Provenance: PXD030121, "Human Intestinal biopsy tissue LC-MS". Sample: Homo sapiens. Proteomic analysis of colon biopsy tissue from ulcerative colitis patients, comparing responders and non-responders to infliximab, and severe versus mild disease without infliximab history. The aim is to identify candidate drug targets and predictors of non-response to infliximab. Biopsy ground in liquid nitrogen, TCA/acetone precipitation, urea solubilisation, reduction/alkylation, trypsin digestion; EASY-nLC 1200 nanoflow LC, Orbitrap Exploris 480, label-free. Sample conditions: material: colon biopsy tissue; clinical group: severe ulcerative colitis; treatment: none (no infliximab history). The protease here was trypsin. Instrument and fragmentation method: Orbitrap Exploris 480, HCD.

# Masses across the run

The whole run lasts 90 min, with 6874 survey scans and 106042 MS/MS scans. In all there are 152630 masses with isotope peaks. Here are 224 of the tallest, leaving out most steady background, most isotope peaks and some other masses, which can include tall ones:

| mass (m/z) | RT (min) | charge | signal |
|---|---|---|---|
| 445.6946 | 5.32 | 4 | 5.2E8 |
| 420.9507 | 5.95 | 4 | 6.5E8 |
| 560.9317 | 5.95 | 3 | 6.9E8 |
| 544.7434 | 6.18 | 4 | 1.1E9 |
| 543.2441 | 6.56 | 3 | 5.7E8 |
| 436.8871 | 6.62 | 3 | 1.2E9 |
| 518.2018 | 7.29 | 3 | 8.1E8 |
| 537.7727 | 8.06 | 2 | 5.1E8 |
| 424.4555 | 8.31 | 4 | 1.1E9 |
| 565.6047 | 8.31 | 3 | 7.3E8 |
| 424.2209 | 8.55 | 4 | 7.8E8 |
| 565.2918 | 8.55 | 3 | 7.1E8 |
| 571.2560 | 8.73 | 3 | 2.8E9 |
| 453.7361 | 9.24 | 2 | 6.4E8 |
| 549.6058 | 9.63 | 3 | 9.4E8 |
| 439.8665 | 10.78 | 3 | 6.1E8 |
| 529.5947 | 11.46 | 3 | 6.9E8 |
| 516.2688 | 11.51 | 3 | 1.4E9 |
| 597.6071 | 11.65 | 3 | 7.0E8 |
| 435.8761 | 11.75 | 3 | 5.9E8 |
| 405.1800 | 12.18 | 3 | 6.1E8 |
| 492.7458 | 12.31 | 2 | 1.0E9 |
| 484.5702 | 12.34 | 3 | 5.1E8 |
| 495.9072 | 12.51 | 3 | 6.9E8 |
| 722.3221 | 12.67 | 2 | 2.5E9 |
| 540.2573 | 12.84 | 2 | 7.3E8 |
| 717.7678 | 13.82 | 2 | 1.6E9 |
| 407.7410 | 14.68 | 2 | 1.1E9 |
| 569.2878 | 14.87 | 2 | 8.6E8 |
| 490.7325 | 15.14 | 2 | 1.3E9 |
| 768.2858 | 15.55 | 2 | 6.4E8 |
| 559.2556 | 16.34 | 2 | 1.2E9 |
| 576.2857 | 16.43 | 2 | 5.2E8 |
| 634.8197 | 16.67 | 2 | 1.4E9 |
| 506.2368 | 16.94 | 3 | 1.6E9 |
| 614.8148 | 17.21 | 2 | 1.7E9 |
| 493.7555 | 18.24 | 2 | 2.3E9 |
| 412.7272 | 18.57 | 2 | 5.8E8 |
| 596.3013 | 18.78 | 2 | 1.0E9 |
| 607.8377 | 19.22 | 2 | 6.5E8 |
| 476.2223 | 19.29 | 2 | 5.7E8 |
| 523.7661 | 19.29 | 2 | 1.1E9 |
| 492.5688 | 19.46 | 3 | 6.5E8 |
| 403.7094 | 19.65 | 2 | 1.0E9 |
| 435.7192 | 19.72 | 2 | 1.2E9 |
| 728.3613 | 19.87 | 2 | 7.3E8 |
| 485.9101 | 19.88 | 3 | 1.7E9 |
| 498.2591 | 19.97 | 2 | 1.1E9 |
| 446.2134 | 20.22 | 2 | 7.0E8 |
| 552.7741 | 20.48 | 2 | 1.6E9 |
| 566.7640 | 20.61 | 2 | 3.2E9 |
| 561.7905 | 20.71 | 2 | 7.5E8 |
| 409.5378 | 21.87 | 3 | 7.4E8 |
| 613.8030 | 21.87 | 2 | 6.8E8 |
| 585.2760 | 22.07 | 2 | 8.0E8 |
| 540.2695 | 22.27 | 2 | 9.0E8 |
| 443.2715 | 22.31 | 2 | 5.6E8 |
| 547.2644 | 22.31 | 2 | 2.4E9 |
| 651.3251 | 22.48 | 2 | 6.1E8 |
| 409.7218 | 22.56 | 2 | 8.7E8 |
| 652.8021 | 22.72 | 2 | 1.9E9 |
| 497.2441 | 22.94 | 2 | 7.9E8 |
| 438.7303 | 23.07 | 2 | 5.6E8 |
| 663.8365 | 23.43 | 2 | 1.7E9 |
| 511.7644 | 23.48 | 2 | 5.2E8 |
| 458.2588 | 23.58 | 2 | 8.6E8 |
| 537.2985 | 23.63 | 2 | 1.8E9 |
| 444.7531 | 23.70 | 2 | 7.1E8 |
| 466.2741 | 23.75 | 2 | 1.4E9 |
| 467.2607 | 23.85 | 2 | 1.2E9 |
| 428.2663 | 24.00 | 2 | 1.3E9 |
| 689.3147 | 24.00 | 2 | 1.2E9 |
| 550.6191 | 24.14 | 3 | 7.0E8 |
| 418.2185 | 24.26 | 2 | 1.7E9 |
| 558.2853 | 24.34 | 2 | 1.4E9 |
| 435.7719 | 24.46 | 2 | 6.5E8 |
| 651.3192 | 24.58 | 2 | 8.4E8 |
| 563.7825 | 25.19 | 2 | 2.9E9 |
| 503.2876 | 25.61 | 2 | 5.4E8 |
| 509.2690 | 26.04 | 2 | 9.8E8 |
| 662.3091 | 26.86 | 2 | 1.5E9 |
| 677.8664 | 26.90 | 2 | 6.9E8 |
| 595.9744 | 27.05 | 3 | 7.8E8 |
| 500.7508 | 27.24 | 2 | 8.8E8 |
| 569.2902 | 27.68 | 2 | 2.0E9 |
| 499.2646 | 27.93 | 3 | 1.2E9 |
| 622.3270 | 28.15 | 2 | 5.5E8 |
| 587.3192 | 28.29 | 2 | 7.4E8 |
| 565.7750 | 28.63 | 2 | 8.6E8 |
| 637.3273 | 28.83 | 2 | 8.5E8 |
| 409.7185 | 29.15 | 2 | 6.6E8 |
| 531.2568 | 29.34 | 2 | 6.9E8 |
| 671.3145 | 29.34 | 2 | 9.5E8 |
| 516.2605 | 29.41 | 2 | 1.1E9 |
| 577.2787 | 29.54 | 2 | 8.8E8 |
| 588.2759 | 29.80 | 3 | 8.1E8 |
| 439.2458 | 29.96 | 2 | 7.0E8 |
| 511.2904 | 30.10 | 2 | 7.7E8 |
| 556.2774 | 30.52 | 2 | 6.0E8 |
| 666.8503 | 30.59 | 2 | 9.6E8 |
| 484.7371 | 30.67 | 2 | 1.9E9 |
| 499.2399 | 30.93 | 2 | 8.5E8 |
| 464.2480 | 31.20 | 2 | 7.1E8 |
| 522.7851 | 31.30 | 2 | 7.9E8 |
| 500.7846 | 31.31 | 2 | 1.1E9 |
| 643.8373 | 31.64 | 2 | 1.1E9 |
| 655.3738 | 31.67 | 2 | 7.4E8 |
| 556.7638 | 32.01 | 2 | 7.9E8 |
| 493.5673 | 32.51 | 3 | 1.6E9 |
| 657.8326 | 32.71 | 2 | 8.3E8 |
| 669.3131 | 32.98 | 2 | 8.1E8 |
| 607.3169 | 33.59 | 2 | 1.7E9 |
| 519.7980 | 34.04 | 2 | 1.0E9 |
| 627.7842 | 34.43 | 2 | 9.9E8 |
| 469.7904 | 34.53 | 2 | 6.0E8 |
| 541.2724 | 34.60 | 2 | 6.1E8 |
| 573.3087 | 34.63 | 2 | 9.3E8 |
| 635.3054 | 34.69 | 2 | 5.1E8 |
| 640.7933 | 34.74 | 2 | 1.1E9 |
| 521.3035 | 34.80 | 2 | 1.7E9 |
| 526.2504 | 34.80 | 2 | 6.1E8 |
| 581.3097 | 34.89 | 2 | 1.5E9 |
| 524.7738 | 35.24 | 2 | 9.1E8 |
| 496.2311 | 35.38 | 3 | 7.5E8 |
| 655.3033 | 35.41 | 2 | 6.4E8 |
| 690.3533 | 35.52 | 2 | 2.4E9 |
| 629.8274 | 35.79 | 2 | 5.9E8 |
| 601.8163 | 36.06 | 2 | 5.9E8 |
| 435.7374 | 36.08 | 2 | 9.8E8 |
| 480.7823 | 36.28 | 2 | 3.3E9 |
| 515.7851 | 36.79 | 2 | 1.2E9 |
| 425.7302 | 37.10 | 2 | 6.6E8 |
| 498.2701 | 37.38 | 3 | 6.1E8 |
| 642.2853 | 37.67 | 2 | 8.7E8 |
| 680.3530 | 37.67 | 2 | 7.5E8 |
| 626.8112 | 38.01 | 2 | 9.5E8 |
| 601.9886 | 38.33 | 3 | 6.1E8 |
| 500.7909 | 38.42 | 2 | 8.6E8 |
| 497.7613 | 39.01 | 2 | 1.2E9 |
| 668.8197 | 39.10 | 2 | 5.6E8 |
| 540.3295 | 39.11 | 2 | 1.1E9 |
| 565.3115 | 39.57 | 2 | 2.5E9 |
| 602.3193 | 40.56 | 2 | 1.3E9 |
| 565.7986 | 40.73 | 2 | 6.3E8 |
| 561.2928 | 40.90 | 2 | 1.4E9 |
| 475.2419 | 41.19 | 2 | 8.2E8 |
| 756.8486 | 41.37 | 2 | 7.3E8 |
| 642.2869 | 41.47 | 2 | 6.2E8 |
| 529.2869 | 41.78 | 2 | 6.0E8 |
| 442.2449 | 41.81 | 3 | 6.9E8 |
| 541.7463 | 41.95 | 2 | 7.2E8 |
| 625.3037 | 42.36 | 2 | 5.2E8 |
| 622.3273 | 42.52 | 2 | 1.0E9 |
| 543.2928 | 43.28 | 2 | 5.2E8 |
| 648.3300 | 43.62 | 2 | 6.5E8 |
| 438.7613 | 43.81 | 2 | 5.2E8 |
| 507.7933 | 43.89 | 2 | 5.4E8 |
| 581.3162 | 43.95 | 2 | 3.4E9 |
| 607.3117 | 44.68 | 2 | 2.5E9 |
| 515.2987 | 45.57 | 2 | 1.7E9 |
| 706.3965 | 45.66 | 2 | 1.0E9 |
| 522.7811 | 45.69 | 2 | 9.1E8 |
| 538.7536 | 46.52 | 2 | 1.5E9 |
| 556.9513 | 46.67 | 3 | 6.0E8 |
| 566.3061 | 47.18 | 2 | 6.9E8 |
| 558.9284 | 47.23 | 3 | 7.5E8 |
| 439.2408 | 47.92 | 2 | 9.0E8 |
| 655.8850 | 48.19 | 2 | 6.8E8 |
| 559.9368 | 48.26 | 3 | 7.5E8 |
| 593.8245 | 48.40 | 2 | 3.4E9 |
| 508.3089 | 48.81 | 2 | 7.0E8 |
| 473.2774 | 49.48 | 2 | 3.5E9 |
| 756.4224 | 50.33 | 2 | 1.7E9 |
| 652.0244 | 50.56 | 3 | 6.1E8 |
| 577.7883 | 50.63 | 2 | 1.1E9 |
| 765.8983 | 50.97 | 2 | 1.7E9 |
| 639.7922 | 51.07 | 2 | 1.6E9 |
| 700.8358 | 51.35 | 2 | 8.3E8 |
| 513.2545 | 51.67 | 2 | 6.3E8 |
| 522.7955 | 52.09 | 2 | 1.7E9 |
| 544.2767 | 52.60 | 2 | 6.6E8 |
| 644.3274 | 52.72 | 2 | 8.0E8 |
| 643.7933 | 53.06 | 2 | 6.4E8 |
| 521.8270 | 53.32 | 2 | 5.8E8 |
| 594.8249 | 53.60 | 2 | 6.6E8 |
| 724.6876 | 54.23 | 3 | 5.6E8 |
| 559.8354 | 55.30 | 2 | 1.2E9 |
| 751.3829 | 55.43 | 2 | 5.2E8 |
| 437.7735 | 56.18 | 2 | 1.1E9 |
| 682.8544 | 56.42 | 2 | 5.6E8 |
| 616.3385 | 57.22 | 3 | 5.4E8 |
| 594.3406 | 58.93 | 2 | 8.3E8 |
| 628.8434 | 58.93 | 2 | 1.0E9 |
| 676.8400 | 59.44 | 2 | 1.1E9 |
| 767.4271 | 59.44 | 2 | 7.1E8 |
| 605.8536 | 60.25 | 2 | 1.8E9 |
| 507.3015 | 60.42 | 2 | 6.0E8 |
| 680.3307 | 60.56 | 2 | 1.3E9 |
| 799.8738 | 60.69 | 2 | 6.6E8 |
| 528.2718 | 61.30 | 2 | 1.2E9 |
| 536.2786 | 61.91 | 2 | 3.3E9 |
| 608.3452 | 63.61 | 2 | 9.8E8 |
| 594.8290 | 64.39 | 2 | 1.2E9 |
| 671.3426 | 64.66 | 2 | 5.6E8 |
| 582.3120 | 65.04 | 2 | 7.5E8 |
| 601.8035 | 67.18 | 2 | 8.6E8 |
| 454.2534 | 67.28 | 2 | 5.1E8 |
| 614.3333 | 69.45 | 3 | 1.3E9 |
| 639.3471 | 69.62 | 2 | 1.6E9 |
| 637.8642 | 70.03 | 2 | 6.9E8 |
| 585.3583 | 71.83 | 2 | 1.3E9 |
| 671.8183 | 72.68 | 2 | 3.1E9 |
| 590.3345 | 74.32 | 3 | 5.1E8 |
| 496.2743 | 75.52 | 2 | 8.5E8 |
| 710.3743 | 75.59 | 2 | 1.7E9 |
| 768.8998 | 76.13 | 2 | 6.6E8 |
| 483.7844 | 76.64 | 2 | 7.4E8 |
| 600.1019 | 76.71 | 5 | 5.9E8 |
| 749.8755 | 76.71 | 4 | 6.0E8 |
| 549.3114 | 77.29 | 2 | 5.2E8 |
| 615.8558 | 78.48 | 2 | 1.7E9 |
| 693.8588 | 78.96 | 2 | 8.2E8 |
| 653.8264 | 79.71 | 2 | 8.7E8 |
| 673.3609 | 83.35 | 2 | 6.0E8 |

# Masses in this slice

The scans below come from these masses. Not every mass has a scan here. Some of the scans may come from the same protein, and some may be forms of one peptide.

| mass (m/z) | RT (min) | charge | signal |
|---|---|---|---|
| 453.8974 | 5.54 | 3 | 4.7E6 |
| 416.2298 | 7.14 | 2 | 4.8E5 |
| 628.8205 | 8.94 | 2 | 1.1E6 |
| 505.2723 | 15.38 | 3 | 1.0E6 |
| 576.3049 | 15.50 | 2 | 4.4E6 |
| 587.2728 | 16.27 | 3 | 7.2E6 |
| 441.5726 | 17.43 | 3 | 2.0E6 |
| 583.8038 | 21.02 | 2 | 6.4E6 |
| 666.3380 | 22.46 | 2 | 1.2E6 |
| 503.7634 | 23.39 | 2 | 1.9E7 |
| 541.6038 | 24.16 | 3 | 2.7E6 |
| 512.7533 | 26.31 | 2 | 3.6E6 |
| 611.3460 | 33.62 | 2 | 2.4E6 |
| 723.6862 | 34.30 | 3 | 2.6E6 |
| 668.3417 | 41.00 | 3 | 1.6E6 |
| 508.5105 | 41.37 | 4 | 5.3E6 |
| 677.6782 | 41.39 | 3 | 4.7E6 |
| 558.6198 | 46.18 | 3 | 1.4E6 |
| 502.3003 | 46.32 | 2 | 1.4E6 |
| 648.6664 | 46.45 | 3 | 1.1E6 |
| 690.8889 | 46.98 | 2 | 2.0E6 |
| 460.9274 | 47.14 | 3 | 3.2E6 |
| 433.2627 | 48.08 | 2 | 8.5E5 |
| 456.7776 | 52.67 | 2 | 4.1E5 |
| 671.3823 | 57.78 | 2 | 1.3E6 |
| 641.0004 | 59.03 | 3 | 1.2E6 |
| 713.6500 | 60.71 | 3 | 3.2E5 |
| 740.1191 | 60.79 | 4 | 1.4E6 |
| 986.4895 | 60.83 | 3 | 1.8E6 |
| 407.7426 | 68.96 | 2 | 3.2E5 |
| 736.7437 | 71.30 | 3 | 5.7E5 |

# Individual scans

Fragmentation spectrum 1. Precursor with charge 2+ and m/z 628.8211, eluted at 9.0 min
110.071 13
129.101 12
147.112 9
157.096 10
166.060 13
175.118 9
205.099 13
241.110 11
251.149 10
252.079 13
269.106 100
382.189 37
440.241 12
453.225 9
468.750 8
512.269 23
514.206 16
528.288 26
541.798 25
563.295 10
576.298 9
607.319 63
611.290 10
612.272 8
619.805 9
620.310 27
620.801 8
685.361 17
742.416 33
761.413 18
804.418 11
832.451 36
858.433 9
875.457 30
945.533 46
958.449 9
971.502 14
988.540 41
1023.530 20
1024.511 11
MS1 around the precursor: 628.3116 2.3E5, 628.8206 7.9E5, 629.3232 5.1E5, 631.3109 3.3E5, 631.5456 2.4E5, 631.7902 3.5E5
Assignments:
110.071 → immonium H
129.101 → y1-H2O
147.112 → y1
241.110 → a2
251.149 → int. HL
269.106 → b2
382.189 → b3
453.225 → b4
563.295 → y10^2
576.298 → y5
620.310 → precursor-NH3^2
804.418 → y7
858.433 → y8-NH3
875.457 → y8
971.502 → y9-NH3
988.540 → y9
ID: MHLAGK(+43.01)TEQAK
Match confidence: 85%
Could also be: none in contention
From: 28 kDa heat- and acid-stable phosphoprotein (PDAP1, Q13442)

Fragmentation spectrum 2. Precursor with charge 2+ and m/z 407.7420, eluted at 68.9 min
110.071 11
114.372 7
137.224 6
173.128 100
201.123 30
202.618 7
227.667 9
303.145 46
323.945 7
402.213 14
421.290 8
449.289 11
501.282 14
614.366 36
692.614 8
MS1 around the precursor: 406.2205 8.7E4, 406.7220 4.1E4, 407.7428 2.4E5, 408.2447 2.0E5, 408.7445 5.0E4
Assignments:
110.071 → immonium H
173.128 → a2
201.123 → b2
303.145 → y2
402.213 → y3
449.289 → int. LVVH
501.282 → y4
614.366 → y5
ID: SLLVVHF
Match confidence: 99%
Could also be: none in contention
From: Glutaredoxin-3 (GLRX3, O76003)

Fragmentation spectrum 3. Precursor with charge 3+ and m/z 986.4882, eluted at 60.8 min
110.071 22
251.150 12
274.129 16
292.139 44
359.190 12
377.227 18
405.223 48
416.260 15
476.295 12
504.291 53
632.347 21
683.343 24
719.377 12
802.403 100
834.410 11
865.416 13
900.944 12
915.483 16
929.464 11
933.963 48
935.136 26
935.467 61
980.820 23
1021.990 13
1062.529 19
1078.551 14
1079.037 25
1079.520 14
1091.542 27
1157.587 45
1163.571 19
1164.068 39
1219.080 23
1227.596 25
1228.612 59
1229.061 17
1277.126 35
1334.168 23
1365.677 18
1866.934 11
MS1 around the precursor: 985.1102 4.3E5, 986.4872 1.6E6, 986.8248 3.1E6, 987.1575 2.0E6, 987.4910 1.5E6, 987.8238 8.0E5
Assignments:
110.071 → immonium H
251.150 → int. HL
274.129 → b3-H2O
292.139 → b3
377.227 → a4
405.223 → b4
416.260 → y3
476.295 → a5
504.291 → b5
632.347 → b6
683.343 → y13^2
719.377 → b7
802.403 → y7
834.410 → b8
865.416 → b16^2
900.944 → b17^2
915.483 → y8
929.464 → b18^2
933.963 → y17^2
935.136 → y26^3
935.467 → y26^3 13C
980.820 → precursor-NH3^3
1021.990 → b20^2
1062.529 → y20^2
1078.551 → b21^2
1091.542 → b11
1157.587 → y11
1163.571 → y22^2
1164.068 → y22^2 13C
1219.080 → y23-NH3^2
1227.596 → y23^2
1228.612 → y12
1277.126 → y24^2
1365.677 → y13
1866.934 → y17
ID: GPHLVQSDGTVPFWAHAGNAIPSSDQIR
Match confidence: 99%
Could also be: none in contention
From: Protein ERGIC-53 (LMAN1, P49257)

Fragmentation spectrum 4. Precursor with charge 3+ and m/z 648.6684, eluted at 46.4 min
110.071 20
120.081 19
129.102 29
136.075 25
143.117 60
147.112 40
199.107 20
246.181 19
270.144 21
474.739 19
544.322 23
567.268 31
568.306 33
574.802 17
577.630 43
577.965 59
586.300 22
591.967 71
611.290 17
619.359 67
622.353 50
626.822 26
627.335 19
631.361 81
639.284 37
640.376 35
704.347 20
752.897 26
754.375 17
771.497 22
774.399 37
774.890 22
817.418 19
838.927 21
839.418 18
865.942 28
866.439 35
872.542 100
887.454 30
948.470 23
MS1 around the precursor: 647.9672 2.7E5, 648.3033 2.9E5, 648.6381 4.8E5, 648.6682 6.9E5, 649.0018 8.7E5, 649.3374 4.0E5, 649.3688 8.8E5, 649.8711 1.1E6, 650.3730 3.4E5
Assignments:
110.071 → immonium H
120.081 → immonium F
129.102 → y1-H2O
136.075 → immonium Y
143.117 → a2
147.112 → y1
246.181 → y2
568.306 → y10^2
591.967 → y16^3
639.284 → int. PEGFAH
754.375 → y7
774.399 → y14^2
838.927 → y15^2
887.454 → y16^2
ID: GLPEGFAHPK(+43.01)IGSNYSVK
Match confidence: 35%
Could also be: none in contention
From: Sulfide:quinone oxidoreductase, mitochondrial (SQOR, Q9Y6N5), if the peptide is right

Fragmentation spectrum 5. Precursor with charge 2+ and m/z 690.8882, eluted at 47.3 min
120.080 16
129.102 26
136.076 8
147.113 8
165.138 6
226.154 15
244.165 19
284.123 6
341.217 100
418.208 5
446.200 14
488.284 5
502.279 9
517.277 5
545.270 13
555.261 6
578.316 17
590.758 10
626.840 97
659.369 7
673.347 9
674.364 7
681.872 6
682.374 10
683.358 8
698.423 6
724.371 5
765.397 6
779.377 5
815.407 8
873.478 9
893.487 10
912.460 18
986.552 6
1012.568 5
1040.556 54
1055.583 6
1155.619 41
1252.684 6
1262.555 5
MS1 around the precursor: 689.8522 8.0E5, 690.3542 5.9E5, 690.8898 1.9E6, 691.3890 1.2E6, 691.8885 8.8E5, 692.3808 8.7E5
Assignments:
120.080 → immonium F
129.102 → y1-H2O
147.113 → y1
226.154 → b2
244.165 → y2
341.217 → y3
488.284 → y4
555.261 → int. PPC(+57.02)SL
578.316 → y10^2
626.840 → y11^2
682.374 → precursor-NH3^2
683.358 → b6
698.423 → y6
893.487 → b8
1012.568 → a9
1040.556 → b9
1155.619 → y10
1252.684 → y11
ID: KPPC(+57.02)SLPLFPPK
Match confidence: 99%
Could also be: none in contention
From: CapZ-interacting protein (RCSD1, Q6JBY9)

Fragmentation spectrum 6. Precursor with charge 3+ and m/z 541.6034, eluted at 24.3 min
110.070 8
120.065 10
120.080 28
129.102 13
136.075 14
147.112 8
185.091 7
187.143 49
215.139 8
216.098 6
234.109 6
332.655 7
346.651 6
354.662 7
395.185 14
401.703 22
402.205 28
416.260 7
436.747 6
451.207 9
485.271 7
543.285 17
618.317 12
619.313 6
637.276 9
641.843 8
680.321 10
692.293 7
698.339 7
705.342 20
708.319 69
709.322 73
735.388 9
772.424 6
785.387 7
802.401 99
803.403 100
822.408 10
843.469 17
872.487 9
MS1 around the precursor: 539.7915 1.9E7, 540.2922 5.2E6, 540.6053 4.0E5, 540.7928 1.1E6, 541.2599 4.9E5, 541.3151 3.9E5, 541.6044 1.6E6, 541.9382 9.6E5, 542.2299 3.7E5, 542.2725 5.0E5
Against scan 3, the neutral mass is about 1334.65 Da lighter. Shared peaks include that scan's y3 and y7. Moved by the same mass, divided by the ion's charge: that scan's b20^2 to 354.662 (b7^2 here).
Assignments:
110.070 → immonium H
185.091 → int. PS
354.662 → b7^2
395.185 → b3
401.703 → y7^2
402.205 → b8-H2O^2
416.260 → y3
618.317 → y5
637.276 → b6
680.321 → a7
705.342 → y6
708.319 → b7
785.387 → y7-NH3
802.401 → y7
803.403 → b8-H2O
ID: WAHAGNAIPSSDQIR
Match confidence: 99%
Could also be: none in contention
From: Protein ERGIC-53 (LMAN1, P49257)

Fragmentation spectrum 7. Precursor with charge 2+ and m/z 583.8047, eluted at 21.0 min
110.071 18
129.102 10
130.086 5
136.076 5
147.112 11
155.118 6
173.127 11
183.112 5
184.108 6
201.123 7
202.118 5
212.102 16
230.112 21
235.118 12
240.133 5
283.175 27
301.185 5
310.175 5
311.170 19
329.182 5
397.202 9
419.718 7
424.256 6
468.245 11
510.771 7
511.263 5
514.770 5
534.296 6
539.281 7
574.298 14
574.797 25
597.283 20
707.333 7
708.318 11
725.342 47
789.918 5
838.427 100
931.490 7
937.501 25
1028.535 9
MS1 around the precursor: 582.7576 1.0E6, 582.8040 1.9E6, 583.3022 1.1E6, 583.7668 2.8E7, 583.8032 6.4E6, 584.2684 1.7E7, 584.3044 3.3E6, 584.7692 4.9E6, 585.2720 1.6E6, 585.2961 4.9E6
Assignments:
129.102 → y1-H2O
130.086 → y1-NH3
136.076 → immonium Y
147.112 → y1
173.127 → int. TV-CO
183.112 → int. TV-H2O
201.123 → int. TV
202.118 → a3
212.102 → b3-H2O
230.112 → b3
301.185 → a4
310.175 → y2
311.170 → b4-H2O
329.182 → b4
397.202 → y3
419.718 → y7^2
424.256 → b5-H2O
468.245 → y4
510.771 → y9-H2O^2
511.263 → y9-NH3^2
539.281 → y10-H2O^2
574.797 → precursor-H2O^2
597.283 → y5
707.333 → y6-H2O
708.318 → y6-NH3
725.342 → y6
838.427 → y7
937.501 → y8
ID: AGTVLQEASYK
Match confidence: 99%
Could also be: none in contention
From: Coronin-2A (CORO2A, Q92828)

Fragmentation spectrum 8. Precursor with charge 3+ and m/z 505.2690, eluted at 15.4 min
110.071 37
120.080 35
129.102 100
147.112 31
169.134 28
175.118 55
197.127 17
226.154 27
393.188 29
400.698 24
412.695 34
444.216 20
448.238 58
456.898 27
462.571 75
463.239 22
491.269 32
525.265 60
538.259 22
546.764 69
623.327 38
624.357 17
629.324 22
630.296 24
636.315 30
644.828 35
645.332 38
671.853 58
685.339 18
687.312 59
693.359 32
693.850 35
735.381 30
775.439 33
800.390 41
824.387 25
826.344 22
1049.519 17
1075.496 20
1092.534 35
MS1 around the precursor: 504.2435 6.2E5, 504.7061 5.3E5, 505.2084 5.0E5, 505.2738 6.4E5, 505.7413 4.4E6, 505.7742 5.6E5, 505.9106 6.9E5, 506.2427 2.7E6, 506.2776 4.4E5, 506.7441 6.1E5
Assignments:
110.071 → immonium H
175.118 → y1
226.154 → b2
412.695 → y7^2
444.216 → y4
462.571 → y12^3
463.239 → int. PK(+43.01)HG
538.259 → y9-NH3^2
546.764 → y9^2
630.296 → y5
636.315 → y11-NH3^2
644.828 → y11^2
645.332 → y11^2 13C
687.312 → y6
693.359 → y12^2
824.387 → y7
1075.496 → y9-NH3
1092.534 → y9
ID: KPPVPK(+43.01)HGWGPDR
Match confidence: 75%
Could also be: K(+43.01)PPVPKHGWGPDR (confidence 5%)
From: Lymphocyte cytosolic protein 2 (LCP2, Q13094), if the peptide is right

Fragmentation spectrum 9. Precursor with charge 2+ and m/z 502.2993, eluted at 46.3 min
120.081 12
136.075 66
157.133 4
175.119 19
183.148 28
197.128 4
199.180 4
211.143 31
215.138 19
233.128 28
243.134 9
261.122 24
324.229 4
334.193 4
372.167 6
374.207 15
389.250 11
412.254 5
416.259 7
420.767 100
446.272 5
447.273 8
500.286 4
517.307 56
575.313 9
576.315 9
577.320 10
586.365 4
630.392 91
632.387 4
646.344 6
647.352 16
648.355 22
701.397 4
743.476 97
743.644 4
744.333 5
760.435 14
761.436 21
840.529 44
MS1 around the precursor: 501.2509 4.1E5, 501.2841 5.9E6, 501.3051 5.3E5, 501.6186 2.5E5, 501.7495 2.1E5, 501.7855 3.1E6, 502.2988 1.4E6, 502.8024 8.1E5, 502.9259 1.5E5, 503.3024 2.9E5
Assignments:
136.075 → immonium Y
175.119 → y1
183.148 → int. PL-CO
197.128 → int. TL-H2O
211.143 → int. PL
215.138 → int. TL
233.128 → a2
261.122 → b2
324.229 → int. PLI
374.207 → b3
389.250 → y3
412.254 → y7-NH3^2
420.767 → y7^2
500.286 → y4-NH3
517.307 → y4
630.392 → y5
743.476 → y6
840.529 → y7
ID: YPLIQTLR
Match confidence: 99%
Could also be: none in contention
From: Chitotriosidase-1 (CHIT1, Q13231)

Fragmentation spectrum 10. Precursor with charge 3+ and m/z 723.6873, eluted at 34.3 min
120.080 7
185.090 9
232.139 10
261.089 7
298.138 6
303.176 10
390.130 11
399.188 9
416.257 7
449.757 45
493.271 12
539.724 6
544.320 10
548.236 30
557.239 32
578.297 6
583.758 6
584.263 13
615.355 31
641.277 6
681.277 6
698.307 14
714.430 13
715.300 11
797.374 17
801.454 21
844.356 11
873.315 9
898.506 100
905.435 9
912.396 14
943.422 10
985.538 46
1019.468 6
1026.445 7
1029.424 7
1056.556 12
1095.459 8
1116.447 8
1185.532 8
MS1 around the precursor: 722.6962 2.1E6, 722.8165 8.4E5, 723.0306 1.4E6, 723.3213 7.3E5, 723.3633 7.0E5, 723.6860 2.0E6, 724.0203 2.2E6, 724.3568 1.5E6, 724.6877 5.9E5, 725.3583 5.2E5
Assignments:
185.090 → int. SP
232.139 → y2
298.138 → b3
303.176 → y3
399.188 → b4
416.257 → y4
449.757 → y9^2
493.271 → y10^2
544.320 → y5
584.263 → b6
615.355 → y6
681.277 → b7-NH3
698.307 → b7
714.430 → y7
797.374 → b8
801.454 → y8
898.506 → y9
912.396 → b9
985.538 → y10
1026.445 → b10
1095.459 → b11-H2O
ID: PAETNANVDNSASPSVAQLAGR
Match confidence: 99%
Could also be: none in contention
From: CapZ-interacting protein (RCSD1, Q6JBY9)

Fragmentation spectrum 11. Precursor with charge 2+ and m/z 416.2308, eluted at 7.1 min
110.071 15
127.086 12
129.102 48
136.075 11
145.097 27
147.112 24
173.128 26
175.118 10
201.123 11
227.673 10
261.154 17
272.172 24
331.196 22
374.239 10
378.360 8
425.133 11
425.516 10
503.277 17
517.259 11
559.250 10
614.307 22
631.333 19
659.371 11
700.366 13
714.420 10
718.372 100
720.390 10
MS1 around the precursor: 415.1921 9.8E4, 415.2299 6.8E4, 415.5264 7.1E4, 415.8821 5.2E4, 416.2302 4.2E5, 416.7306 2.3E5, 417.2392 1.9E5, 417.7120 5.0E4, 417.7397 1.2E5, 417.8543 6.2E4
Assignments:
129.102 → y1-H2O
147.112 → y1
173.128 → a2
201.123 → b2
261.154 → y2
374.239 → y3
503.277 → y4
614.307 → y5-NH3
631.333 → y5
700.366 → y6-H2O
718.372 → y6
ID: LSQEINK
Match confidence: 99%
Could also be: none in contention
From: Lymphocyte cytosolic protein 2 (LCP2, Q13094)

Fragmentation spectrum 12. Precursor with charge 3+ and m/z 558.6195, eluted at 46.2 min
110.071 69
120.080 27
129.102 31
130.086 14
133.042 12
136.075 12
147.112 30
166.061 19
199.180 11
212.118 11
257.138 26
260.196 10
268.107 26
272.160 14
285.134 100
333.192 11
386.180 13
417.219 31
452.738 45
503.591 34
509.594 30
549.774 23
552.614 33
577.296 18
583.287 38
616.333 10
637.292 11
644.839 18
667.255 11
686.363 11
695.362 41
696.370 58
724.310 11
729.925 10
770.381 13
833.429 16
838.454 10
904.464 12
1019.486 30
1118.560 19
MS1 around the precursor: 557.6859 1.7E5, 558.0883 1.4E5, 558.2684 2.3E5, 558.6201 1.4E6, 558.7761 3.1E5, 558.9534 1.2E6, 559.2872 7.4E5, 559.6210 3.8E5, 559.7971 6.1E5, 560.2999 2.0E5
Assignments:
110.071 → immonium H
120.080 → immonium F
129.102 → y1-H2O
130.086 → y1-NH3
133.042 → immonium C(cam)
136.075 → immonium Y
147.112 → y1
257.138 → a2
260.196 → y2
272.160 → int. TGL
285.134 → b2
386.180 → b3
417.219 → y6^2
452.738 → y7^2
509.594 → y13^3
552.614 → precursor-H2O^3
583.287 → y4
616.333 → y10^2
644.839 → y11^2
686.363 → y12-H2O^2
695.362 → y12^2
696.370 → y5
770.381 → b7
833.429 → y6
904.464 → y7
1019.486 → y8
1118.560 → y9
ID: FHTGLVDAHLYC(+57.02)LK
Match confidence: 99%
Could also be: none in contention
From: Translation initiation factor eIF2B subunit gamma (EIF2B3, Q9NR50)

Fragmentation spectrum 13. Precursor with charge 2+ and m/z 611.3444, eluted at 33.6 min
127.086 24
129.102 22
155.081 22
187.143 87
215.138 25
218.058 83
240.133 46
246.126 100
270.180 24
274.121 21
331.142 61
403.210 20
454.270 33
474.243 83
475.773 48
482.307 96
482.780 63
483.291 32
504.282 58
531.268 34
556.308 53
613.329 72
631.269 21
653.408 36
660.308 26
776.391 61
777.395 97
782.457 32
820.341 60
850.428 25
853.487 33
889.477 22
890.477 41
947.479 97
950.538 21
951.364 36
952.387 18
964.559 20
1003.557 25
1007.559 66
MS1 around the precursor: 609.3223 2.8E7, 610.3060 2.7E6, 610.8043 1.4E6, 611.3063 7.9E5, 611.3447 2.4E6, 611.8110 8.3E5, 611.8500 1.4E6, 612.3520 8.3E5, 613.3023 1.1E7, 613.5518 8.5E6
Assignments:
187.143 → a2
215.138 → b2
475.773 → y8^2
482.307 → y4
504.282 → y9^2
653.408 → y5
782.457 → y6
853.487 → y7
950.538 → y8
1007.559 → y9
ID: TLGPAEK(+43.01)PPLR
Match confidence: 90%
Could also be: none in contention
From: CapZ-interacting protein (RCSD1, Q6JBY9)

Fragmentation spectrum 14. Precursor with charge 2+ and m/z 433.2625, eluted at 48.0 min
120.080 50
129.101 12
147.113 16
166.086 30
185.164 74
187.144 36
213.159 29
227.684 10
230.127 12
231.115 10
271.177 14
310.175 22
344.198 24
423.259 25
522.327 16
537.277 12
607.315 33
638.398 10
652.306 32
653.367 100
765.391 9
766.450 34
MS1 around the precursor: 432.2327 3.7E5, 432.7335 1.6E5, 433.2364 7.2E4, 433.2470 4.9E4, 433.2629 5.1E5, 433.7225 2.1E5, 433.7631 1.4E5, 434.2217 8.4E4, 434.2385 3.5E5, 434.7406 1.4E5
Assignments:
129.101 → y1-H2O
147.113 → y1
185.164 → a2
213.159 → b2
231.115 → int. MV
310.175 → y2
344.198 → b3
423.259 → y3
522.327 → y4
653.367 → y5
766.450 → y6
ID: VLMVLYK
Match confidence: 99%
Could also be: none in contention
From: Lymphocyte cytosolic protein 2 (LCP2, Q13094)

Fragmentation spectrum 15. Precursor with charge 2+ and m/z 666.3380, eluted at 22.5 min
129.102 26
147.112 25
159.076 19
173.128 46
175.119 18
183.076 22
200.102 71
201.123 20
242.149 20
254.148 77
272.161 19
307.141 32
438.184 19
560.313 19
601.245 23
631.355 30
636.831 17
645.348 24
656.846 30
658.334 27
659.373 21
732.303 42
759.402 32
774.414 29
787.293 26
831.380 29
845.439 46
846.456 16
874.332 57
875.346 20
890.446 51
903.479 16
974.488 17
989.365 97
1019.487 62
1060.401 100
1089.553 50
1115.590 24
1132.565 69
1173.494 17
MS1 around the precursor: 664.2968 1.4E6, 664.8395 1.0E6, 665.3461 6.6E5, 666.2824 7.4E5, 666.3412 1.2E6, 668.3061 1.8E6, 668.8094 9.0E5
Assignments:
175.119 → y1
183.076 → b2-NH3
200.102 → b2
631.355 → y5
759.402 → y6
890.446 → y7
1019.487 → y8
1132.565 → y9
ID: AQLEMQSQQLR
Match confidence: 99%
Could also be: none in contention
From: Coiled-coil domain-containing protein 88B (CCDC88B, A6NC98)

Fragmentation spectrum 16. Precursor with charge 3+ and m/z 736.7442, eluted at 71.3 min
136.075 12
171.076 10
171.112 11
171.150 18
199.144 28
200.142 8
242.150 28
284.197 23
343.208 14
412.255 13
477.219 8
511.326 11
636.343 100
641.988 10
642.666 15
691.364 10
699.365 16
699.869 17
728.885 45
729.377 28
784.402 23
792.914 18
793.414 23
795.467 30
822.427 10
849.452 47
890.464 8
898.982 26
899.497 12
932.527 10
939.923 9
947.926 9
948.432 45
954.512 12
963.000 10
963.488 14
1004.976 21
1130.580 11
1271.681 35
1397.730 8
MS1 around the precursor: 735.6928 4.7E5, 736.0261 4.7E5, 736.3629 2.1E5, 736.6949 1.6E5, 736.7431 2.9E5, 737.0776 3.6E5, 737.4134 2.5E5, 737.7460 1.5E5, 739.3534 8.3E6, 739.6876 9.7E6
Assignments:
171.112 → b2
242.150 → int. LQ
284.197 → b3
343.208 → y3
412.255 → b4
477.219 → int. PGGQH
511.326 → b5
636.343 → y12^2
691.364 → y13-H2O^2
728.885 → y14^2
784.402 → y15-NH3^2
792.914 → y15^2
793.414 → y15^2 13C
795.467 → y7
849.452 → y16^2
898.982 → y17^2
932.527 → y8
954.512 → y18-NH3^2
1271.681 → y12
ID: GLLQVLQGQPGGQHPLLEAPR
Match confidence: 99%
Could also be: none in contention
From: Coiled-coil domain-containing protein 88B (CCDC88B, A6NC98)

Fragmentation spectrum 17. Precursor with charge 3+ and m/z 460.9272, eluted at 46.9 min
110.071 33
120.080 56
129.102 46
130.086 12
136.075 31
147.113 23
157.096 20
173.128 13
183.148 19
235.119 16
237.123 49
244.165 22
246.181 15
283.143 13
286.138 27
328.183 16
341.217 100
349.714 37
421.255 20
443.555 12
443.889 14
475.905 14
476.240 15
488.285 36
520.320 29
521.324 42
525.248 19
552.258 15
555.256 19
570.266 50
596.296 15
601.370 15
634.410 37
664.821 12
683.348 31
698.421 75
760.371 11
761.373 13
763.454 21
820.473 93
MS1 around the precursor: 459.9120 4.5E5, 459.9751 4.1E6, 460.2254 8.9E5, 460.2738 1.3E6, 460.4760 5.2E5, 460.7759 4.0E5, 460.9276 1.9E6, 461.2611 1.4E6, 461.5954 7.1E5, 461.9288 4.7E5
The same neutral mass as scan 5, in a different charge state and at about the same time. The peaks in common include that scan's b6, y1, y2, y3, y4 and y6.
Assignments:
120.080 → immonium F
129.102 → y1-H2O
130.086 → y1-NH3
147.113 → y1
244.165 → y2
341.217 → y3
349.714 → y6^2
488.285 → y4
552.258 → b5-H2O
555.256 → int. PPC(+57.02)SL
570.266 → b5
601.370 → y5
683.348 → b6
698.421 → y6
ID: KPPC(+57.02)SLPLFPPK
Match confidence: 99%
Could also be: none in contention
From: CapZ-interacting protein (RCSD1, Q6JBY9)

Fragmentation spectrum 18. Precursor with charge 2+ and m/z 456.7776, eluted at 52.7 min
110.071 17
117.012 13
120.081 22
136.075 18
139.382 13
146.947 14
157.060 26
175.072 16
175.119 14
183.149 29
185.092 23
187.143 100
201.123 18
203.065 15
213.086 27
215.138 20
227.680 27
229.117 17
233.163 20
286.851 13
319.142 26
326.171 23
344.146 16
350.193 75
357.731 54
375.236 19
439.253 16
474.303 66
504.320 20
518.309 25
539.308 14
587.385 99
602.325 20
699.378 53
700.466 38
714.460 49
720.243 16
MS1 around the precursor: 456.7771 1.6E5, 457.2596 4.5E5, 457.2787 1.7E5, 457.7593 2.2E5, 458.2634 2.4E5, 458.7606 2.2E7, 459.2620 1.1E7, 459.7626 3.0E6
Assignments:
175.119 → y1
185.092 → a2
213.086 → b2
326.171 → b3
375.236 → y3
439.253 → b4
474.303 → y4
587.385 → y5
700.466 → y6
ID: DPILVSLR
Match confidence: 50%
Could also be: DPLLVSLR (confidence 50%)
From: Coronin-2A (CORO2A, Q92828) (or a close relative)

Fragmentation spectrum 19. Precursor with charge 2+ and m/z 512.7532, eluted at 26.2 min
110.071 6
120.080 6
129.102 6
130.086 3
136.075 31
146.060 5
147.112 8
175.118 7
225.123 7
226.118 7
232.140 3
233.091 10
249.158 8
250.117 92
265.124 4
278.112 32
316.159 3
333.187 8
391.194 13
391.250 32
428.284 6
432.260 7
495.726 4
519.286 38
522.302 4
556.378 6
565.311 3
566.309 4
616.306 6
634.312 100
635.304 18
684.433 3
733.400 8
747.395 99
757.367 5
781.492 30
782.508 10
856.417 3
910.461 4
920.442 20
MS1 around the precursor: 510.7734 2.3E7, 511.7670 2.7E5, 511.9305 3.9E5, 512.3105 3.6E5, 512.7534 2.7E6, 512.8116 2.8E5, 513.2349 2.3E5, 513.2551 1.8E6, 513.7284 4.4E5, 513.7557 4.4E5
Assignments:
136.075 → immonium Y
175.118 → y1
250.117 → a2
278.112 → b2
391.194 → b3
519.286 → b4
616.306 → b5-H2O
634.312 → b5
747.395 → y6
910.461 → y7
ID: NYIKDDTR
Match confidence: 98%
Could also be: none in contention
From: Ubiquitin carboxyl-terminal hydrolase 15 (USP15, Q9Y4E8)

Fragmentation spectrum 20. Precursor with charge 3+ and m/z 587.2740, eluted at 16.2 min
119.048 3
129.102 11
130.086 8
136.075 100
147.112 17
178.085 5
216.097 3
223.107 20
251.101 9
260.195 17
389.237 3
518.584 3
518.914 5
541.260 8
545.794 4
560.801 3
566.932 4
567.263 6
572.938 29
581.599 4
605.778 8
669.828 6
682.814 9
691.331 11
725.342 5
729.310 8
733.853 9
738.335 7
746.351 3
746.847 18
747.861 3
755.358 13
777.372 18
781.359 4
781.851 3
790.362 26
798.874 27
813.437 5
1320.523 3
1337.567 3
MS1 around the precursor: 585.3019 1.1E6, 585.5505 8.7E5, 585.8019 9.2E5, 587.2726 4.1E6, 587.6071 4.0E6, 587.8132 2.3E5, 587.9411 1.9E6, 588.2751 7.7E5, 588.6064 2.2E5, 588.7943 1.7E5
Assignments:
129.102 → y1-H2O
130.086 → y1-NH3
136.075 → immonium Y
147.112 → y1
216.097 → int. SQ
223.107 → a2
251.101 → b2
260.195 → y2
389.237 → y3
541.260 → y8^2
581.599 → precursor-NH3^3
605.778 → y9^2
682.814 → y10-NH3^2
691.331 → y10^2
746.351 → y11-H2O^2
746.847 → y11-NH3^2
755.358 → y11^2
790.362 → y12-NH3^2
798.874 → y12^2
ID: YSQK(+43.01)EDRYEEEIK
Match confidence: 90%
Could also be: none in contention
From: Tropomyosin alpha-1 chain (TPM1, P09493)

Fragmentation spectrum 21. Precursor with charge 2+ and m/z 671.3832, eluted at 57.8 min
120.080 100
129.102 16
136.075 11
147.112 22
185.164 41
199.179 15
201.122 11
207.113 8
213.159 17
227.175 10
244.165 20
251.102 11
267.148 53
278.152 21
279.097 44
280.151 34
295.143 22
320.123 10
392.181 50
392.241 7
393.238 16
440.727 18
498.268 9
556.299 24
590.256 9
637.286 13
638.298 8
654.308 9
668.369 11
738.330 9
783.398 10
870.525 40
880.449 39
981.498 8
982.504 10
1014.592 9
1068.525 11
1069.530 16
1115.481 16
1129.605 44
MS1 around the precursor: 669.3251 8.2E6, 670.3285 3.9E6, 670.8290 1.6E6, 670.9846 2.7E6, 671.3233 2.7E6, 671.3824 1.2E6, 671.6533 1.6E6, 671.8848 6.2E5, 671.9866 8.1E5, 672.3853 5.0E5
Assignments:
129.102 → y1-H2O
147.112 → y1
185.164 → a2
201.122 → y2-NH3
213.159 → b2
556.299 → y11-H2O^2
870.525 → y8
1129.605 → y11
ID: VLDGSPIEVTLAK
Match confidence: 85%
Could also be: none in contention
From: APOBEC1 complementation factor (A1CF, Q9NQ94)

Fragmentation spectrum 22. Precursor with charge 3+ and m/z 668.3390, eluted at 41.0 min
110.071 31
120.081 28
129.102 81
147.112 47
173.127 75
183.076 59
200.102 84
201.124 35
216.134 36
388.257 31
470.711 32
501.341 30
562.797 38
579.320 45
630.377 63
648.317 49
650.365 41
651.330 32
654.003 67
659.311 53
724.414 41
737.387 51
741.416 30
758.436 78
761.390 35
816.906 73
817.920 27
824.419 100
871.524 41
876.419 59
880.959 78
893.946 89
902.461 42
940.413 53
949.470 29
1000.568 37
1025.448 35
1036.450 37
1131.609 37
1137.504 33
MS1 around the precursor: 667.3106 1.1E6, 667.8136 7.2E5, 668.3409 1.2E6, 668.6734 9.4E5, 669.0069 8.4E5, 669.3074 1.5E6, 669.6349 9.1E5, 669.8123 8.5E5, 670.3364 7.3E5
Assignments:
129.102 → y1-H2O
147.112 → y1
183.076 → b2-NH3
200.102 → b2
388.257 → y3
501.341 → y4
630.377 → y5
741.416 → y6-NH3
758.436 → y6
816.906 → y13^2
871.524 → y7
893.946 → y14-NH3^2
902.461 → y14^2
1000.568 → y8
1131.609 → y9
ID: AQK(+43.01)DEEKMEIQEIQLK
Match confidence: 85%
Could also be: none in contention
From: Tropomyosin alpha-1 chain (TPM1, P09493)

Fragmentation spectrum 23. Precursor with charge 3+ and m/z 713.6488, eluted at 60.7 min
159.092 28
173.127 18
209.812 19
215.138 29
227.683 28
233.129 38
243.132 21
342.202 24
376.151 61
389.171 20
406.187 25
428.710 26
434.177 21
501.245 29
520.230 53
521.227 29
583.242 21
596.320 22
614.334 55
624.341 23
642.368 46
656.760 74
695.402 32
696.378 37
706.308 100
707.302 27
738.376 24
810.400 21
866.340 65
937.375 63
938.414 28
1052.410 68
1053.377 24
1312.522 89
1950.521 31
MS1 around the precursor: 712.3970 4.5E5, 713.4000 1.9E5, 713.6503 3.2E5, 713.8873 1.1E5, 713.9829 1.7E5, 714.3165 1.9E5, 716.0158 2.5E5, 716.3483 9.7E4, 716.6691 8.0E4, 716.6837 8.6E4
Assignments:
159.092 → immonium W
215.138 → int. TL
376.151 → int. PYD
406.187 → y3
520.230 → y4
656.760 → y10^2
706.308 → y5
738.376 → b7-H2O
810.400 → b8-NH3
866.340 → y6
937.375 → y7
1052.410 → y8
1312.522 → y10
ID: EANTLNLAPYDAC(+57.02)WNAC(+57.02)R
Match confidence: 90%
Could also be: none in contention
From: Translation initiation factor eIF2B subunit gamma (EIF2B3, Q9NR50)

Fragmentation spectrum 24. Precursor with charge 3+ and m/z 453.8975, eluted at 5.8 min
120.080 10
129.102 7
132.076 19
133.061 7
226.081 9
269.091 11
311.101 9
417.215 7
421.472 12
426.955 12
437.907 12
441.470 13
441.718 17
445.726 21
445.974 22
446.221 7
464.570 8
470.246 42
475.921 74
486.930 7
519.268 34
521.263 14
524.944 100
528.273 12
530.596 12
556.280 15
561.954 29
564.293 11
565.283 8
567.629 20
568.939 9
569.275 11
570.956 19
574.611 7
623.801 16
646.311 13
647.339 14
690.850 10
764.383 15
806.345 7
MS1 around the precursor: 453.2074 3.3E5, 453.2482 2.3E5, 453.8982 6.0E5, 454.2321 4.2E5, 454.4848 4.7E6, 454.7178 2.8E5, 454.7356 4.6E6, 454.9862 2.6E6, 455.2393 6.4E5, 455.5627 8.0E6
Assignments:
623.801 → y10^2
ID: LSQEINKNEER
Match confidence: 60%
Could also be: none in contention
From: Lymphocyte cytosolic protein 2 (LCP2, Q13094), if the peptide is right

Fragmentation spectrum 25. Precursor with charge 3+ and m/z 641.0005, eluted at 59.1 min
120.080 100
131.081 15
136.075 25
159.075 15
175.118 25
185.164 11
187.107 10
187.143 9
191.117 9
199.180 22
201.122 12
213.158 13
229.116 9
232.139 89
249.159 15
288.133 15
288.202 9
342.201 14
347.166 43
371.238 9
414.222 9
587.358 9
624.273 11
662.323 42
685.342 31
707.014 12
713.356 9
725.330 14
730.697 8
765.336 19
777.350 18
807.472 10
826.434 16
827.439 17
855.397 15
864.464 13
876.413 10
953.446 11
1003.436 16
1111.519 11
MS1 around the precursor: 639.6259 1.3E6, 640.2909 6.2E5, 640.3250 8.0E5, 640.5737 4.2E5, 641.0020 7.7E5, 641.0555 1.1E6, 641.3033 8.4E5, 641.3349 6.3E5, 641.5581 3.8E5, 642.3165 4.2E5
Assignments:
136.075 → immonium Y
175.118 → y1
199.180 → a2
288.202 → y2
342.201 → b3
587.358 → y4
864.464 → y6
1111.519 → y8
ID: LLDLVQQSC(+57.02)NYK(+43.01)QLR
Match confidence: 40%
Could also be: none in contention
From: NHP2-like protein 1 (SNU13, P55769), if the peptide is right

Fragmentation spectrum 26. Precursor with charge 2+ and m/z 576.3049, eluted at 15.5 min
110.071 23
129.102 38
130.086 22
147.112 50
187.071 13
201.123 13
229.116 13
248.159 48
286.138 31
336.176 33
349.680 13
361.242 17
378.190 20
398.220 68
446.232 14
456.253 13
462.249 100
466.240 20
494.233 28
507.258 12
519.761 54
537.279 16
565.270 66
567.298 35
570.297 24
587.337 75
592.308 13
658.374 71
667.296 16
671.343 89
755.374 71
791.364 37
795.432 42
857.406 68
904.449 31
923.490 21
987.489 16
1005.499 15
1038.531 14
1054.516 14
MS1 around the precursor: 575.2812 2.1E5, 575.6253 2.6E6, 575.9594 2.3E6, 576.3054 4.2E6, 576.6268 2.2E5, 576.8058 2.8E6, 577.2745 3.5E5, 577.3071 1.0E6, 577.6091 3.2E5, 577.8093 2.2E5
Assignments:
110.071 → immonium H
129.102 → y1-H2O
130.086 → y1-NH3
147.112 → y1
201.123 → a2
229.116 → b2
248.159 → y2
286.138 → b3
361.242 → y3
398.220 → y7^2
462.249 → y9^2
466.240 → a5
494.233 → b5
519.761 → y10^2
537.279 → a6
565.270 → b6
567.298 → precursor-H2O^2
587.337 → y5
658.374 → y6
791.364 → b8
795.432 → y7
904.449 → b9
923.490 → y9
987.489 → b10-H2O
1005.499 → b10
ID: LDGAHAPELTK
Match confidence: 99%
Could also be: none in contention
From: Glutaredoxin-3 (GLRX3, O76003)

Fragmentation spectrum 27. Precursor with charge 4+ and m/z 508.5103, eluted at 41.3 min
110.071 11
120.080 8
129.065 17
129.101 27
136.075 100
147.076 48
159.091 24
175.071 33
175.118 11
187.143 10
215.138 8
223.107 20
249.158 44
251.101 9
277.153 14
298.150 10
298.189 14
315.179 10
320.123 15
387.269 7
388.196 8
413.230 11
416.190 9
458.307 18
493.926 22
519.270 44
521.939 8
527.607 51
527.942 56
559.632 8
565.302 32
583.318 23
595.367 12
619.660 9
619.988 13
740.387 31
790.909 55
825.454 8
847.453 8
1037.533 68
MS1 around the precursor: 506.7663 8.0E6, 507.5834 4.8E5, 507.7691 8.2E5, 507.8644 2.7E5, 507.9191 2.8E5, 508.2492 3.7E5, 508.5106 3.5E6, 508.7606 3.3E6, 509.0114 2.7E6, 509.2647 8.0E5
Assignments:
110.071 → immonium H
129.065 → int. GA
136.075 → immonium Y
147.076 → a2
159.091 → immonium W
175.071 → b2
175.118 → y1
187.143 → int. LT-CO
215.138 → int. LT
223.107 → int. SY-CO
249.158 → int. YL-CO
251.101 → int. SY
277.153 → int. YL
298.189 → y5^2
315.179 → int. WK
320.123 → b3-H2O
387.269 → y3
413.230 → y7^2
416.190 → int. TGAW
458.307 → y4
493.926 → y13^3
519.270 → y9^2
527.607 → y14^3
527.942 → y14^3 13C
565.302 → y15^3
583.318 → y10^2
595.367 → y5
619.660 → y16^3
740.387 → y13^2
790.909 → y14^2
825.454 → y7
847.453 → y15^2
1037.533 → y9
ID: SSYLTGAWKPDTEHAVIR
Match confidence: 99%
Could also be: none in contention
From: Adenosine deaminase (ADA, P00813)

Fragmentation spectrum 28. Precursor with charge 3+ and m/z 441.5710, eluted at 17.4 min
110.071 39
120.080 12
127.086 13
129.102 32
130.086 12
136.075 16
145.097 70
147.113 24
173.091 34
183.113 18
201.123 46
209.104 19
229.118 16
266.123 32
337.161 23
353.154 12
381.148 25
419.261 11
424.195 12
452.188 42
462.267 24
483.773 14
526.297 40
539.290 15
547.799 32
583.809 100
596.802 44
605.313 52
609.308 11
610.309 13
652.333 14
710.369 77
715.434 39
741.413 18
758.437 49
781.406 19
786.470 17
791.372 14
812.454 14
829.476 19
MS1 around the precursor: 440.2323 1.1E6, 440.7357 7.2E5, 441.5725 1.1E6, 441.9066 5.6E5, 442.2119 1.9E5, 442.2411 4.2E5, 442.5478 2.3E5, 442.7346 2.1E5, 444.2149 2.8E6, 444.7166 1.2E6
Compared with scan 26, this peptide measures about 171.10 Da heavier. The peaks in common include that scan's b2, b8 and y1. Moved by the same mass, divided by the ion's charge: scan 26's y2 to 419.261 (y3 here), y5 to 758.437 (y6 here), y6 to 829.476 (y7 here), y7^2 to 483.773 (y8^2 here), y9^2 to 547.799 (y10^2 here).
Assignments:
110.071 → immonium H
129.102 → y1-H2O
130.086 → y1-NH3
147.113 → y1
201.123 → a2
229.118 → b2
266.123 → int. GAH
337.161 → int. GAHA
419.261 → y3
483.773 → y8^2
539.290 → y10-NH3^2
547.799 → y10^2
596.802 → y11-NH3^2
605.313 → y11^2
741.413 → y6-NH3
758.437 → y6
791.372 → b8
812.454 → y7-NH3
829.476 → y7
ID: LDGAHAPELTK(+43.01)K
Match confidence: 90%
Could also be: none in contention
From: Glutaredoxin-3 (GLRX3, O76003)

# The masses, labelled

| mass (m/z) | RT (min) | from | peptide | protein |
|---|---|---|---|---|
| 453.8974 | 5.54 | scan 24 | LSQEINKNEER (uncertain) | LCP2, if the peptide is right |
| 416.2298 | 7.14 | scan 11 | LSQEINK | LCP2 |
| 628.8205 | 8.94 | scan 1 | MHLAGK(+43.01)TEQAK | PDAP1 |
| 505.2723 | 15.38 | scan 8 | KPPVPK(+43.01)HGWGPDR (uncertain) | LCP2, if the peptide is right |
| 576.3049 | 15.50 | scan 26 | LDGAHAPELTK | GLRX3 |
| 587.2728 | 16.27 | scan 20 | YSQK(+43.01)EDRYEEEIK | TPM1 |
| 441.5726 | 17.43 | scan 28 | LDGAHAPELTK(+43.01)K | GLRX3 |
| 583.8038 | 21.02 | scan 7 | AGTVLQEASYK | CORO2A |
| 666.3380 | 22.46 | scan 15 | AQLEMQSQQLR | CCDC88B |
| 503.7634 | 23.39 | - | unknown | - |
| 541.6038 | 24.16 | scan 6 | WAHAGNAIPSSDQIR | LMAN1 |
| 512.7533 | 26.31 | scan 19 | NYIKDDTR | USP15 |
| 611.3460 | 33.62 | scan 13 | TLGPAEK(+43.01)PPLR | RCSD1 |
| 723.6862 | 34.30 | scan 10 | PAETNANVDNSASPSVAQLAGR | RCSD1 |
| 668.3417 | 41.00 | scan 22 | AQK(+43.01)DEEKMEIQEIQLK | TPM1 |
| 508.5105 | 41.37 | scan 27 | SSYLTGAWKPDTEHAVIR | ADA |
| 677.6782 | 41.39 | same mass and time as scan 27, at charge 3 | SSYLTGAWKPDTEHAVIR | ADA |
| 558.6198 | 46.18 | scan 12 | FHTGLVDAHLYC(+57.02)LK | EIF2B3 |
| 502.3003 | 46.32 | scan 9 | YPLIQTLR | CHIT1 |
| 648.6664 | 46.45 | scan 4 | GLPEGFAHPK(+43.01)IGSNYSVK (only a guess) | SQOR, if the peptide is right |
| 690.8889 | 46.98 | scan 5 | KPPC(+57.02)SLPLFPPK | RCSD1 |
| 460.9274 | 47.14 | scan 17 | KPPC(+57.02)SLPLFPPK | RCSD1 |
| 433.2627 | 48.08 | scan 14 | VLMVLYK | LCP2 |
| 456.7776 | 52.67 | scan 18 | DPILVSLR (I or L uncertain) | CORO2A (or a close relative) |
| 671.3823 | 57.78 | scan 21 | VLDGSPIEVTLAK | A1CF |
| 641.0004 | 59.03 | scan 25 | LLDLVQQSC(+57.02)NYK(+43.01)QLR (only a guess) | SNU13, if the peptide is right |
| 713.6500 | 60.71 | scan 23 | EANTLNLAPYDAC(+57.02)WNAC(+57.02)R | EIF2B3 |
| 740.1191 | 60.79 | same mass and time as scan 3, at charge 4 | GPHLVQSDGTVPFWAHAGNAIPSSDQIR | LMAN1 |
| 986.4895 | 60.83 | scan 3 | GPHLVQSDGTVPFWAHAGNAIPSSDQIR | LMAN1 |
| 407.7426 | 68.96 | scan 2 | SLLVVHF | GLRX3 |
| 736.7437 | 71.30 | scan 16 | GLLQVLQGQPGGQHPLLEAPR | CCDC88B |

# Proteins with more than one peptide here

- Scans 2, 26 and 28: 3 peptides of Glutaredoxin-3 (GLRX3, O76003). These scans cover residues 32-38 and 100-111 of its 335 residues.
- Scans 3 and 6: 2 peptides of Protein ERGIC-53 (LMAN1, P49257). These scans cover residues 54-81 of its 510 residues.
- Scans 5, 10, 13 and 17: 3 peptides of CapZ-interacting protein (RCSD1, Q6JBY9). These scans cover residues 5-26, 46-57 and 230-240 of its 416 residues.
- Scans 7 and 18: 2 peptides of Coronin-2A (CORO2A, Q92828). These scans cover residues 211-221 and 391-398 of its 525 residues. 1 of the peptides could also come from a close relative.
- Scans 11 and 14: 2 peptides of Lymphocyte cytosolic protein 2 (LCP2, Q13094). These scans cover residues 68-74 and 460-466 of its 533 residues. Scans 8 and 24 may belong here too.
- Scans 12 and 23: 2 peptides of Translation initiation factor eIF2B subunit gamma (EIF2B3, Q9NR50). These scans cover residues 195-208 and 269-286 of its 452 residues.
- Scans 15 and 16: 2 peptides of Coiled-coil domain-containing protein 88B (CCDC88B, A6NC98). These scans cover residues 473-493 and 1201-1211 of its 1476 residues.
- Scans 20 and 22: 2 peptides of Tropomyosin alpha-1 chain (TPM1, P09493). These scans cover residues 134-149 and 214-226 of its 284 residues.